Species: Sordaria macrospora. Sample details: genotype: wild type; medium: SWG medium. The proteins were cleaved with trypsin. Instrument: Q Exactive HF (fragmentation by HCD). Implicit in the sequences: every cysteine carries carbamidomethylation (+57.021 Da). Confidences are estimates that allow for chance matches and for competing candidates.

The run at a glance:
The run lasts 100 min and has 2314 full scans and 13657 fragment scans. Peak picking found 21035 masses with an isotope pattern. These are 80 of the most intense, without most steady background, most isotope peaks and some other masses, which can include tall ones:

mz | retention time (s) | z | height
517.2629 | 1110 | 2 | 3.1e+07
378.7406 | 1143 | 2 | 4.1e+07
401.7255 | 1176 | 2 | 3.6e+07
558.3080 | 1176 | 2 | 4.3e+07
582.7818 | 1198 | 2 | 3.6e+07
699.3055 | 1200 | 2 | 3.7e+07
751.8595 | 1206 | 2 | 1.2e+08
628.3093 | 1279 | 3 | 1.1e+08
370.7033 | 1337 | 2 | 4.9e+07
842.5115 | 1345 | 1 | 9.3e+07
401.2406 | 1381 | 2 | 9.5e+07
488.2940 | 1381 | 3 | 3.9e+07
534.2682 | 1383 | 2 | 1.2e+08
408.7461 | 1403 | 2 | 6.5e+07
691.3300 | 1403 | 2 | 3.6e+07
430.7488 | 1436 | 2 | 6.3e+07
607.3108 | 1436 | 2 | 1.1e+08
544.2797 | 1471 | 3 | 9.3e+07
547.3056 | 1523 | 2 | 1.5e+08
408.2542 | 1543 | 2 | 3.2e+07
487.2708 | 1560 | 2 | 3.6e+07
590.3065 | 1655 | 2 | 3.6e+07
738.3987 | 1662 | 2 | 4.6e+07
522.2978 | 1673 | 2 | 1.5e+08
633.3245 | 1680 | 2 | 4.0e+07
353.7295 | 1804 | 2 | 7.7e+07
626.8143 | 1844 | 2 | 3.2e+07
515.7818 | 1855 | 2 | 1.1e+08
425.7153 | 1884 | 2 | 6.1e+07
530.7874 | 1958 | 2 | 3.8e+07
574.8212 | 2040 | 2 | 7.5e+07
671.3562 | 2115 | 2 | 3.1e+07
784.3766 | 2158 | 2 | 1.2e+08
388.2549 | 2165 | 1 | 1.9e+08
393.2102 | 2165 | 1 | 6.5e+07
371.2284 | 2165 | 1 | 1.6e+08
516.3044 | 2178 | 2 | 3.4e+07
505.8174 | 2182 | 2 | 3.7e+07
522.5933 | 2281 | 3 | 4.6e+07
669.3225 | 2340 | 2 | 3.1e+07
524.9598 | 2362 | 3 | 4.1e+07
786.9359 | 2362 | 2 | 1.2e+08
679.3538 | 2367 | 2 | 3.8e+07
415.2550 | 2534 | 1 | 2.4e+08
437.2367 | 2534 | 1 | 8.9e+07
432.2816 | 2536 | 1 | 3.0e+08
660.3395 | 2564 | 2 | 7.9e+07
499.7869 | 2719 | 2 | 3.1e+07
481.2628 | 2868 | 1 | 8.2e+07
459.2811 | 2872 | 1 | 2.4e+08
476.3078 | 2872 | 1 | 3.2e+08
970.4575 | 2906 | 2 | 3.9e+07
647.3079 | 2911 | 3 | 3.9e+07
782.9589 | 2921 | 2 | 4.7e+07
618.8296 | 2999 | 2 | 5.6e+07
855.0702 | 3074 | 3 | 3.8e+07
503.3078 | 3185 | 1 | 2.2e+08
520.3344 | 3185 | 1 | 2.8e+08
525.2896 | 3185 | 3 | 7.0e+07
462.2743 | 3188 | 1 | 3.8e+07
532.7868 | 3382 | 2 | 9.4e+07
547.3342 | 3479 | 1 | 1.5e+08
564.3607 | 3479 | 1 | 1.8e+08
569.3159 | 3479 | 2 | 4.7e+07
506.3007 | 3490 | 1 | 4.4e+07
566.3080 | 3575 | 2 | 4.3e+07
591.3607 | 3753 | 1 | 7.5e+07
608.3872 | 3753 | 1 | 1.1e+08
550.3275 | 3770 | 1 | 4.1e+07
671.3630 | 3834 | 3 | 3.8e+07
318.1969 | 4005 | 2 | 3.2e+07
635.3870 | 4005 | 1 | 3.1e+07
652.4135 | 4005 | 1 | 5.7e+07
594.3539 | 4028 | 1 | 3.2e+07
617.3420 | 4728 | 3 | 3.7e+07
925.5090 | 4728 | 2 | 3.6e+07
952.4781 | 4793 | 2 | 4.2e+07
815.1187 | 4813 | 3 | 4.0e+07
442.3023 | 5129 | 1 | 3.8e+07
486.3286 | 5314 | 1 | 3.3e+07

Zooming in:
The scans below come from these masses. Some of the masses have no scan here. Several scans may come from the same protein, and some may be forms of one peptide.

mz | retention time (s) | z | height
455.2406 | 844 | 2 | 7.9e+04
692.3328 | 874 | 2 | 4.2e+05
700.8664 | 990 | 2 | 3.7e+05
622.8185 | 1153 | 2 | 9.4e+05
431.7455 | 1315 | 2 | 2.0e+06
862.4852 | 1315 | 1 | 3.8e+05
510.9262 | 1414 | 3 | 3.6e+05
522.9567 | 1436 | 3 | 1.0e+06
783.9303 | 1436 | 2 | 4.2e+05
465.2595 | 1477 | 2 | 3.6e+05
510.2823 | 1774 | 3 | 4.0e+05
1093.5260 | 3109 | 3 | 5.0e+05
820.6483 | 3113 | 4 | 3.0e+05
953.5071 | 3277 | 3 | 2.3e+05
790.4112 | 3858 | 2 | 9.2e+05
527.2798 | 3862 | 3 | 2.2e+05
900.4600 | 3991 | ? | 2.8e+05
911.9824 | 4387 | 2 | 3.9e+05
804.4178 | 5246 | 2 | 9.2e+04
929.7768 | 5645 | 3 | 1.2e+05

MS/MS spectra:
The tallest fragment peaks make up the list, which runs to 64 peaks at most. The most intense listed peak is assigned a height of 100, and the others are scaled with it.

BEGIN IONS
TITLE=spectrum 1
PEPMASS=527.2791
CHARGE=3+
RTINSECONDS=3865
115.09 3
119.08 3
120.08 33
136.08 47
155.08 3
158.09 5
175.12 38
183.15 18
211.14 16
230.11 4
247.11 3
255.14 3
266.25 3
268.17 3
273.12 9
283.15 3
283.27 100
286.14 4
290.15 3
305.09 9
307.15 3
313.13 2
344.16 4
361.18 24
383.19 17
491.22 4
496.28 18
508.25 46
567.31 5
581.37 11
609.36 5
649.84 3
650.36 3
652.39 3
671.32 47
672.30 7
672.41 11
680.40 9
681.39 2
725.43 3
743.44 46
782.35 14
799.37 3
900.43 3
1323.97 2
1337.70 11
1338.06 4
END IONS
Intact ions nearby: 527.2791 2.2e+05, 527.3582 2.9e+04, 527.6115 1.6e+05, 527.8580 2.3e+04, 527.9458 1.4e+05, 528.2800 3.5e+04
Suggested sequence: LPIGDLATQYFADR (99%)
From: T-complex protein 1 subunit eta (SMACR_06061, A0A8S8ZLD2)
Annotated peaks: {"y5": 671.32, "Y immonium": 136.08, "y4": 508.25, "y1": 175.12, "F immonium": 120.08, "y3": 361.18, "b5": 496.28, "a2": 183.15, "int. PIGD": 383.19, "b2": 211.14, "y6-NH3": 782.35, "a6": 581.37, "y2-NH3": 273.12, "b7": 680.40, "b6": 609.36, "y1-NH3": 158.09, "int. TQ": 230.11, "int. IGD": 286.14, "y3-NH3": 344.16, "y4-NH3": 491.22, "y7": 900.43, "y2": 290.15, "int. PIG": 268.17, "y6": 799.37}

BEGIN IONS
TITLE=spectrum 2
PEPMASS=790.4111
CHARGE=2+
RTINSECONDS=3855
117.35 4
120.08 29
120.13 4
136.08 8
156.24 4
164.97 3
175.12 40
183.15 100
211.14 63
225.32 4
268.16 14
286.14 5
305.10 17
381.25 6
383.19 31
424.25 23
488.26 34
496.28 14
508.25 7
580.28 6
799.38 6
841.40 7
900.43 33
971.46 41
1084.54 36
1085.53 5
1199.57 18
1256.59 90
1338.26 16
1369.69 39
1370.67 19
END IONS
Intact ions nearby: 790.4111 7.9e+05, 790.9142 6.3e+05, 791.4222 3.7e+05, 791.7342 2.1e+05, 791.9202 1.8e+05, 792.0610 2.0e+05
The same neutral mass as scan 1, in a different charge state and at about the same time. Recurring here: that scan's b2, b5, y1, y4, y6 and y7.
Suggested sequence: LPIGDLATQYFADR (99%)
From: T-complex protein 1 subunit eta (SMACR_06061, A0A8S8ZLD2)
Annotated peaks: {"a2": 183.15, "y11": 1256.59, "b2": 211.14, "y8": 971.46, "y1": 175.12, "y12": 1369.69, "y9": 1084.54, "y7": 900.43, "int. PIGD": 383.19, "F immonium": 120.08, "y10": 1199.57, "b5": 496.28, "int. PIG": 268.16, "Y immonium": 136.08, "y4": 508.25, "y6": 799.38, "b4": 381.25, "int. IGD": 286.14}

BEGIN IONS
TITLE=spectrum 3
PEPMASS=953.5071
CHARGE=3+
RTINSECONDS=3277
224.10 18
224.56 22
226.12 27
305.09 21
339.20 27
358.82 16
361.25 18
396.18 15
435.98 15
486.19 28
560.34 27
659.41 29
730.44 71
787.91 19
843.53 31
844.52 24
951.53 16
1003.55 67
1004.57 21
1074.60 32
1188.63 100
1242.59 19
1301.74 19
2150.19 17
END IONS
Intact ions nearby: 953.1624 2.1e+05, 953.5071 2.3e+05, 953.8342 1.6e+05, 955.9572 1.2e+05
Suggested sequence: EGTDTSQGKPQIISNINACLAVQATIK as its M+1 isotope (85%); none of these (15%)
From: T-complex protein 1 subunit eta (SMACR_06061, A0A8S8ZLD2)
Annotated peaks: {"y11": 1188.63, "y7": 730.44, "y9": 1003.55, "y10": 1074.60, "y8": 843.53, "y6": 659.41, "b5-H2O": 486.19, "int. PQ": 226.12, "y5": 560.34, "int. PQI": 339.20, "b12": 1242.59, "y12": 1301.74, "y3": 361.25}

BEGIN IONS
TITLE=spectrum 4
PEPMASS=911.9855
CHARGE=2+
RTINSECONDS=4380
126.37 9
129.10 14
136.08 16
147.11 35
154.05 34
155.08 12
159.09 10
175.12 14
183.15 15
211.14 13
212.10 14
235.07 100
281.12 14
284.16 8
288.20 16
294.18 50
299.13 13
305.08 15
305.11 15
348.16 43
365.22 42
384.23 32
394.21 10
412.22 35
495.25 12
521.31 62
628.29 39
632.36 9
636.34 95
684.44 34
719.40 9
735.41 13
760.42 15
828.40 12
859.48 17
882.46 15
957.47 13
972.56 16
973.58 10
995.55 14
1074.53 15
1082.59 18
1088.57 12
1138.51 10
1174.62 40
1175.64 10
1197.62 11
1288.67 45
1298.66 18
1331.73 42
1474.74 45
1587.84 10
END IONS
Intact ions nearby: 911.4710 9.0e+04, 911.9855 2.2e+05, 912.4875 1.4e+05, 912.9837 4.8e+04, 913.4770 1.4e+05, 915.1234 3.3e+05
Suggested sequence: IPGGSLTDSLFVN(deam)GVAFK (99%)
From: T-complex protein 1 subunit eta (SMACR_06061, A0A8S8ZLD2)
Annotated peaks: {"y6": 636.34, "y5": 521.31, "y2": 294.18, "y3": 365.22, "y1": 147.11, "b5": 412.22, "a5": 384.23, "y10": 1082.59, "y12": 1298.66, "a2": 183.15, "y1-H2O": 129.10, "y9": 995.55, "int. PGG": 212.10, "int. PGGS": 299.13, "b2": 211.14, "y7": 735.41, "b9": 828.40, "b11": 1088.57, "y11": 1197.62, "b5-H2O": 394.21}

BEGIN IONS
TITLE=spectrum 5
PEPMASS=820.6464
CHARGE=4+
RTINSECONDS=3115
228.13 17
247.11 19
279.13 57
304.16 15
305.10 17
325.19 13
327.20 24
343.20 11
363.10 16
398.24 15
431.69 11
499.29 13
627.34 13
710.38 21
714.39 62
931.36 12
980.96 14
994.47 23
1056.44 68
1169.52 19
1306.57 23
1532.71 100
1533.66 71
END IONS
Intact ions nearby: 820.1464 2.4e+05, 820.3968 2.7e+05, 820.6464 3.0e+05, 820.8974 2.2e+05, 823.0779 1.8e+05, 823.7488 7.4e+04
Suggested sequence: VVQATGATIQSTCSDILPEHLGTCGTFEER as its M+2 isotope (85%); none of these (15%)
From: T-complex protein 1 subunit eta (SMACR_06061, A0A8S8ZLD2)
Annotated peaks: {"y13": 1532.71, "y9": 1056.44, "b3": 327.20, "y11": 1306.57, "b8-H2O": 710.38, "y10": 1169.52, "int. VQ": 228.13, "int. CSD": 363.10, "y2": 304.16, "b4": 398.24, "y17++": 980.96, "b7": 627.34, "b5": 499.29}

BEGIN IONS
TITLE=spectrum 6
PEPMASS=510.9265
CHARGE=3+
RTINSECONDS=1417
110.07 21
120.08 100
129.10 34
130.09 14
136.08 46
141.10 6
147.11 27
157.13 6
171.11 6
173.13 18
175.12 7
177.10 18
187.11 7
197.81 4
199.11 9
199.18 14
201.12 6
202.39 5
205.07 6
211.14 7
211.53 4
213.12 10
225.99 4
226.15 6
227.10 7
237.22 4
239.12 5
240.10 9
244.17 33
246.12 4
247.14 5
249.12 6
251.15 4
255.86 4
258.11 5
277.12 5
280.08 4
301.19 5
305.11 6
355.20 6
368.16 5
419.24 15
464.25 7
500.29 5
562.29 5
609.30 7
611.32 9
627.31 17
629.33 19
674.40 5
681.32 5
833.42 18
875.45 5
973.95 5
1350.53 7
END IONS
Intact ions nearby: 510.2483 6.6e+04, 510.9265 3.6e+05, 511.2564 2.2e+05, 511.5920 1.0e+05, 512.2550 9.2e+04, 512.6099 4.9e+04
Suggested sequence: KTFSYAGFEQQPK (99%)
From: T-complex protein 1 subunit eta (SMACR_06061, A0A8S8ZLD2)
Annotated peaks: {"F immonium": 120.08, "Y immonium": 136.08, "y1-H2O": 129.10, "y2": 244.17, "y1": 147.11, "y5": 629.33, "y7": 833.42, "b5": 627.31, "y1-NH3": 130.09, "b2-NH3": 213.12, "int. EQ-H2O": 240.10, "y5-H2O": 611.32, "b4": 464.25, "y2-H2O": 226.15, "int. TF": 249.12, "y3-NH3": 355.20, "b6-NH3": 681.32, "int. FE": 277.12, "int. EQ": 258.11}

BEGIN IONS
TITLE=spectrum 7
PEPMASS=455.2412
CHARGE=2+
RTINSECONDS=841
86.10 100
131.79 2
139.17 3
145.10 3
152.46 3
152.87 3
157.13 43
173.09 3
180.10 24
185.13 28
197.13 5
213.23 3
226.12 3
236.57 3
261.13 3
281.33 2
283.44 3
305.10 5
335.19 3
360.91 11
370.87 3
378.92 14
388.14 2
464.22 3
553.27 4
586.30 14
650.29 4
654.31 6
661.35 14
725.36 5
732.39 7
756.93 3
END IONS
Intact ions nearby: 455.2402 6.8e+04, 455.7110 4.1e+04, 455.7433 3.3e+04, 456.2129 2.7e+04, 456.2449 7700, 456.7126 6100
Suggested sequence: LAATAM(ox)TSK (99%)
From: T-complex protein 1 subunit eta (SMACR_06061, A0A8S8ZLD2)
Annotated peaks: {"L/I immonium": 86.10, "a2": 157.13, "b2": 185.13, "y7-CH4SO": 661.35, "y8-CH4SO": 732.39, "y6": 654.31, "y7": 725.36, "y5": 553.27, "int. AT-CO": 145.10, "int. AT": 173.09, "y4-H2O": 464.22, "y3": 335.19}

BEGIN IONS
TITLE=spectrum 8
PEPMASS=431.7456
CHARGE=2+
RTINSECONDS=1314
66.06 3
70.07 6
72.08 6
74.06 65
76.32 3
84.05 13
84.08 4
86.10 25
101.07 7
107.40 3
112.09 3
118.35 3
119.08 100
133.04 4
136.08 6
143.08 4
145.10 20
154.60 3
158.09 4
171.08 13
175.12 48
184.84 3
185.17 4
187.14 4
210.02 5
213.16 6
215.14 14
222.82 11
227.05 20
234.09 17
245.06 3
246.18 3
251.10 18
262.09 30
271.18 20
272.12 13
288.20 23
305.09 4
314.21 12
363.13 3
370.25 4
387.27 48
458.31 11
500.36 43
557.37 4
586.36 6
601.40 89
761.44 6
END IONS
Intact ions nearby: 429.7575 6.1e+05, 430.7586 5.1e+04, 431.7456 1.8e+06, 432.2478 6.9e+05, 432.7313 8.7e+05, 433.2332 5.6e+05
Suggested sequence: TCTLVLR (99%)
From: T-complex protein 1 subunit eta (SMACR_06061, A0A8S8ZLD2)
Annotated peaks: {"y5": 601.40, "a1": 74.06, "y3": 387.27, "y1": 175.12, "y4": 500.36, "b2": 262.09, "L/I immonium": 86.10, "y2": 288.20, "y2-NH3": 271.18, "a2": 234.09, "int. TL": 215.14, "int. TLV": 314.21, "y6": 761.44, "V immonium": 72.08, "int. LV": 213.16, "int. LV-CO": 185.17, "y3-NH3": 370.25, "y1-NH3": 158.09, "C(cam) immonium": 133.04, "int. TL-CO": 187.14, "R-NH3 immonium": 112.09, "b3": 363.13}

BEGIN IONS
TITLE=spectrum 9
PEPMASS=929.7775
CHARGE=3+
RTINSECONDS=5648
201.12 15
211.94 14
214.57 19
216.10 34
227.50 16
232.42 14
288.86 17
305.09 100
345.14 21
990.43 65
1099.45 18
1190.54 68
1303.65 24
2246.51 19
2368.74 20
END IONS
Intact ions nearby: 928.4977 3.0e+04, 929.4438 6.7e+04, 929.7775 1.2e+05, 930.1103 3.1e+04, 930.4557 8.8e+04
Suggested sequence: NTEFFTEMVVDAVLSLDQEDLNEK as its M+1 isotope (60%); none of these (40%)
From: T-complex protein 1 subunit eta (SMACR_06061, A0A8S8ZLD2), if the peptide is right
Annotated peaks: {"y10": 1190.54, "y8": 990.43, "b2": 216.10, "y11": 1303.65, "b3": 345.14, "b9": 1099.45, "int. LS": 201.12}

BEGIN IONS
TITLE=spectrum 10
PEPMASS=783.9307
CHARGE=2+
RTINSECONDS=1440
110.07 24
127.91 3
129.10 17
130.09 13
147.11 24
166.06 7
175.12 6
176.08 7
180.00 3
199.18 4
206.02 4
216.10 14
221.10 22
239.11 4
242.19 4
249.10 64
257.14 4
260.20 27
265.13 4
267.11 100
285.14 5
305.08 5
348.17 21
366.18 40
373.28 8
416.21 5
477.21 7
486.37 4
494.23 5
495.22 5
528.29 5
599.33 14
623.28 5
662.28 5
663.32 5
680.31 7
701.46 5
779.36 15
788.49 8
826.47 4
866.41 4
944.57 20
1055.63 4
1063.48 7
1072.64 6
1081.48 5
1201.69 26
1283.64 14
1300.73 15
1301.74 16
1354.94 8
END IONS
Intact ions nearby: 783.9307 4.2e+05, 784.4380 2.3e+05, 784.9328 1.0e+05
Suggested sequence: EHVEQGVSSQIIIK (99%)
From: T-complex protein 1 subunit eta (SMACR_06061, A0A8S8ZLD2)
Annotated peaks: {"b2": 267.11, "b2-H2O": 249.10, "b3": 366.18, "y2": 260.20, "y11": 1201.69, "y1": 147.11, "H immonium": 110.07, "b3-H2O": 348.17, "y9": 944.57, "y1-H2O": 129.10, "b7": 779.36, "y12": 1300.73, "int. SQ": 216.10, "y1-NH3": 130.09, "y3": 373.28, "y7": 788.49, "b6": 680.31, "b4-H2O": 477.21, "b10-H2O": 1063.48, "y10": 1072.64, "b10": 1081.48, "b4": 495.22, "b6-H2O": 662.28, "y6": 701.46, "b5": 623.28, "int. HVEQ": 494.23, "int. SSQI": 416.21, "a2": 239.11, "y2-H2O": 242.19, "y10-NH3": 1055.63, "y4": 486.37, "b8": 866.41}

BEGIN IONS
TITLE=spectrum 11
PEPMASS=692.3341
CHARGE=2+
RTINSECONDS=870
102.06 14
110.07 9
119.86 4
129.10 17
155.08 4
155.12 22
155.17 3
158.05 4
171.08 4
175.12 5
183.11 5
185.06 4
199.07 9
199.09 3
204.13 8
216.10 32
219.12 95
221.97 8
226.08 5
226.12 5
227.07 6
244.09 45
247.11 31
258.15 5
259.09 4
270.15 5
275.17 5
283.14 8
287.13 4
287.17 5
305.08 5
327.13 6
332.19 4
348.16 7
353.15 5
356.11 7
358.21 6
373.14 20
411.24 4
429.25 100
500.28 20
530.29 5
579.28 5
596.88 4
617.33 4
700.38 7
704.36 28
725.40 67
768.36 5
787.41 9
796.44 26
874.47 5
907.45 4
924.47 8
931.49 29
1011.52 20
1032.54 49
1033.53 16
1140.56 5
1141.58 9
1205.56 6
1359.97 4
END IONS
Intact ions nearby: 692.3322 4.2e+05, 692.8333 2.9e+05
Suggested sequence: NEESQAPQAPGQK (99%)
From: T-complex protein 1 subunit eta (SMACR_06061, A0A8S8ZLD2)
Annotated peaks: {"y4": 429.25, "y7": 725.40, "b2": 244.09, "a2": 216.10, "y8": 796.44, "b3": 373.14, "y5": 500.28, "y10": 1011.52, "y1-H2O": 129.10, "E immonium": 102.06, "int. PGQ": 283.14, "b3-NH3": 356.11, "b2-NH3": 227.07, "y11": 1140.56, "y2-NH3": 258.15, "b2-H2O": 226.08, "y2": 275.17, "int. PQ": 226.12, "y3": 332.19, "y4-H2O": 411.24, "int. SQA": 287.13, "int. PG": 155.08, "int. EE": 259.09}

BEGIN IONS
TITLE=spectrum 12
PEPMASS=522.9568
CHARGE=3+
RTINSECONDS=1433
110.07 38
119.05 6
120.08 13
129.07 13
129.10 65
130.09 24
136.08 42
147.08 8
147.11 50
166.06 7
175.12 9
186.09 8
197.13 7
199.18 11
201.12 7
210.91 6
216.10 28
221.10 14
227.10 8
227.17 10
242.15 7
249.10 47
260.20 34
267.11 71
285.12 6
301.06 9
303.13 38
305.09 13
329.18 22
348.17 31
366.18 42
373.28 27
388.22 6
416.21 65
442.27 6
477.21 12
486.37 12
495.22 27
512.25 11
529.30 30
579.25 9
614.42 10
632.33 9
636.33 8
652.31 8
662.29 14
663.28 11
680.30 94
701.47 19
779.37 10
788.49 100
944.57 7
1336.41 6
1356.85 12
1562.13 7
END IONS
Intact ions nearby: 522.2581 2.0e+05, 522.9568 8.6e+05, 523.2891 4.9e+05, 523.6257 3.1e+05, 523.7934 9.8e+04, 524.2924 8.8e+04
Same neutral mass as scan 10, at another charge and at about the same time. Recurring here: scan 10's b6, b7, y1, y2, y3, y4, y7 and y9.
Suggested sequence: EHVEQGVSSQIIIK (99%)
From: T-complex protein 1 subunit eta (SMACR_06061, A0A8S8ZLD2)
Annotated peaks: {"y7": 788.49, "b6": 680.30, "b2": 267.11, "int. SSQI": 416.21, "y1-H2O": 129.10, "y1": 147.11, "b2-H2O": 249.10, "b3": 366.18, "H immonium": 110.07, "int. SSQ": 303.13, "y2": 260.20, "b3-H2O": 348.17, "int. SQ": 216.10, "y3": 373.28, "b4": 495.22, "y1-NH3": 130.09, "int. SQI": 329.18, "b6-H2O": 662.29, "y4": 486.37, "int. II-CO": 199.18, "b6-NH3": 663.28, "b7": 779.37, "y5": 614.42, "int. II": 227.17, "a6": 652.31, "int. QG": 186.09, "y9": 944.57, "int. QI": 242.15, "int. SQII": 442.27, "int. SSQ-H2O": 285.12}

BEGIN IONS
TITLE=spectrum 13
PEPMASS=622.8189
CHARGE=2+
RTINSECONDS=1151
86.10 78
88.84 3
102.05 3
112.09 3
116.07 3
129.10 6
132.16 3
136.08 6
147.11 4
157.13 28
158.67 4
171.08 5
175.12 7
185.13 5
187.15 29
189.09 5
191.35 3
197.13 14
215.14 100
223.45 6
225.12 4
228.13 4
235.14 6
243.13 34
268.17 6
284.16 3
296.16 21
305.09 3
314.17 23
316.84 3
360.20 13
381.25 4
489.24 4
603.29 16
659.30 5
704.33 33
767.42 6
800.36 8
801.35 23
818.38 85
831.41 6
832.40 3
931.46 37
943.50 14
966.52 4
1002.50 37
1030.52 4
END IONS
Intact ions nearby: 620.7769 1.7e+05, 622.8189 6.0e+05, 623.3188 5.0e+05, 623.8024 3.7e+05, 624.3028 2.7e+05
Suggested sequence: EIAINTNEANR (99%)
From: T-complex protein 1 subunit eta (SMACR_06061, A0A8S8ZLD2)
Annotated peaks: {"a2": 215.14, "y7": 818.38, "L/I immonium": 86.10, "y9": 1002.50, "y8": 931.46, "b2": 243.13, "y6": 704.33, "int. IA-CO": 157.13, "b3": 314.17, "y7-NH3": 801.35, "b3-H2O": 296.16, "y5": 603.29, "y3": 360.20, "y7-H2O": 800.36, "y1": 175.12, "int. IA": 185.13, "b2-H2O": 225.12, "y4": 489.24, "int. IN": 228.13, "a1": 102.05, "R-NH3 immonium": 112.09}

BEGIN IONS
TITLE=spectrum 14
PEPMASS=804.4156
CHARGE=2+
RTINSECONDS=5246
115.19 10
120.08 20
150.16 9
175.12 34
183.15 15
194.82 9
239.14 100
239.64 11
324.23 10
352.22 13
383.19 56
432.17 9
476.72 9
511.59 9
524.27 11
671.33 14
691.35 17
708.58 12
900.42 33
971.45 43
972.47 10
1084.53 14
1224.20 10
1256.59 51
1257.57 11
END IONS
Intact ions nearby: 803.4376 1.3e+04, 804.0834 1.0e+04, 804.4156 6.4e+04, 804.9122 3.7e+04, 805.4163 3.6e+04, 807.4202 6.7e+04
Against scan 1, this peptide measures about 28.00 Da heavier. Shared peaks include scan 1's y1, y5 and y7. Shifted by that mass: that scan's b2 to 239.14, b5 to 524.27.
Suggested sequence: (fo)-LPIGDLATQYFADR (85%); none of these (15%)
From: T-complex protein 1 subunit eta (SMACR_06061, A0A8S8ZLD2)
Annotated peaks: {"b2": 239.14, "int. PIGD": 383.19, "y11": 1256.59, "y8": 971.45, "y1": 175.12, "y7": 900.42, "F immonium": 120.08, "y9": 1084.53, "y5": 671.33, "b3": 352.22, "b5": 524.27, "a3": 324.23}

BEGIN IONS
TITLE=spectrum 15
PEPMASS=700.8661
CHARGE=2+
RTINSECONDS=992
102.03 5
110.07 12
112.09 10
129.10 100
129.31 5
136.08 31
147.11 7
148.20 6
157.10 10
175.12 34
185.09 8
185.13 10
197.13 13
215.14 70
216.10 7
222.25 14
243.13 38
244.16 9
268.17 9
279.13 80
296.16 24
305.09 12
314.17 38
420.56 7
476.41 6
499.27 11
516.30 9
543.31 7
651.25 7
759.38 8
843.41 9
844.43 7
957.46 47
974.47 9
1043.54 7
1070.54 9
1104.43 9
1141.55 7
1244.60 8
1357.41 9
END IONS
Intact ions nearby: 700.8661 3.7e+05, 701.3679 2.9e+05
Against scan 13, the neutral mass is about 156.09 Da heavier. Recurring here: that scan's b2, b3 and y1. Moved by the same mass: scan 13's y3 to 516.30 (y4 here), y5 to 759.38 (y6 here), y7 to 974.47 (y8 here).
Suggested sequence: EIAINTNEANRR (95%)
From: T-complex protein 1 subunit eta (SMACR_06061, A0A8S8ZLD2)
Annotated peaks: {"a2": 215.14, "y8-NH3": 957.46, "b3": 314.17, "b2": 243.13, "y1": 175.12, "b3-H2O": 296.16, "y4-NH3": 499.27, "R-NH3 immonium": 112.09, "int. IA": 185.13, "y9-NH3": 1070.54, "y8": 974.47, "y4": 516.30, "y7-NH3": 843.41, "y6": 759.38, "int. NT": 216.10}

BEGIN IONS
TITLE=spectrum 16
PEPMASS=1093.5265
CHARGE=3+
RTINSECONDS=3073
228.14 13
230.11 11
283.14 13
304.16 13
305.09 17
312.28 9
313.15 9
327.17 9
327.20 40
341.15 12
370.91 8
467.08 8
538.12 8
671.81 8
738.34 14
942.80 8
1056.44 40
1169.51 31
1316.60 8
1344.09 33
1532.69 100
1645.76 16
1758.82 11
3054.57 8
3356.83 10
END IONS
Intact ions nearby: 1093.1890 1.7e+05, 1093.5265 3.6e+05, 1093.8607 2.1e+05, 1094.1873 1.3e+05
Suggested sequence: VVQATGATIQSTCSDILPEHLGTCGTFEER as its M+1 isotope (85%); none of these (15%)
From: T-complex protein 1 subunit eta (SMACR_06061, A0A8S8ZLD2)
Annotated peaks: {"y13": 1532.69, "y9": 1056.44, "b3": 327.20, "y10": 1169.51, "y14": 1645.76, "y6": 738.34, "y2": 304.16, "int. ATG": 230.11, "y15": 1758.82}

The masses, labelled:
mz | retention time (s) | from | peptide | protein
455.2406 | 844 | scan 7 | LAATAM(ox)TSK | T-complex protein 1 subunit eta (A0A8S8ZLD2)
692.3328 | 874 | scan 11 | NEESQAPQAPGQK | T-complex protein 1 subunit eta (A0A8S8ZLD2)
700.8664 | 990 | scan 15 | EIAINTNEANRR | T-complex protein 1 subunit eta (A0A8S8ZLD2)
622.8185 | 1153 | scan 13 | EIAINTNEANR | T-complex protein 1 subunit eta (A0A8S8ZLD2)
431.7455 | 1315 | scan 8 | TCTLVLR | T-complex protein 1 subunit eta (A0A8S8ZLD2)
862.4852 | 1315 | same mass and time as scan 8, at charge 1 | TCTLVLR | T-complex protein 1 subunit eta (A0A8S8ZLD2)
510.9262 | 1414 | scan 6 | KTFSYAGFEQQPK | T-complex protein 1 subunit eta (A0A8S8ZLD2)
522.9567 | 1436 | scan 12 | EHVEQGVSSQIIIK | T-complex protein 1 subunit eta (A0A8S8ZLD2)
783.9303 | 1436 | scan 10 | EHVEQGVSSQIIIK | T-complex protein 1 subunit eta (A0A8S8ZLD2)
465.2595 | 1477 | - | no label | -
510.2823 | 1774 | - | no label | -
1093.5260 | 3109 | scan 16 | VVQATGATIQSTCSDILPEHLGTCGTFEER as its M+1 isotope | T-complex protein 1 subunit eta (A0A8S8ZLD2)
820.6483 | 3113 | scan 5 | VVQATGATIQSTCSDILPEHLGTCGTFEER as its M+2 isotope | T-complex protein 1 subunit eta (A0A8S8ZLD2)
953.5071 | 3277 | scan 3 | EGTDTSQGKPQIISNINACLAVQATIK as its M+1 isotope | T-complex protein 1 subunit eta (A0A8S8ZLD2)
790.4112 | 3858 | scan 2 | LPIGDLATQYFADR | T-complex protein 1 subunit eta (A0A8S8ZLD2)
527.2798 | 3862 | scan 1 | LPIGDLATQYFADR | T-complex protein 1 subunit eta (A0A8S8ZLD2)
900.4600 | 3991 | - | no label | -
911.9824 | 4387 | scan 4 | IPGGSLTDSLFVN(deam)GVAFK | T-complex protein 1 subunit eta (A0A8S8ZLD2)
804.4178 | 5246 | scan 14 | (fo)-LPIGDLATQYFADR | T-complex protein 1 subunit eta (A0A8S8ZLD2)
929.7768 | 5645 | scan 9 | NTEFFTEMVVDAVLSLDQEDLNEK as its M+1 isotope (uncertain) | T-complex protein 1 subunit eta (A0A8S8ZLD2), if the peptide is right

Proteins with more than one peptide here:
- Scans 1, 2, 3, 4, 5, 6, 7, 8, 10, 11, 12, 13, 14, 15 and 16: 11 peptides of T-complex protein 1 subunit eta (SMACR_06061, A0A8S8ZLD2). These scans cover residues 15-41, 114-127, 142-153, 159-167, 202-232, 295-308, 324-353, 371-377 and 525-537 of its 557 residues. Scan 9 may belong here too.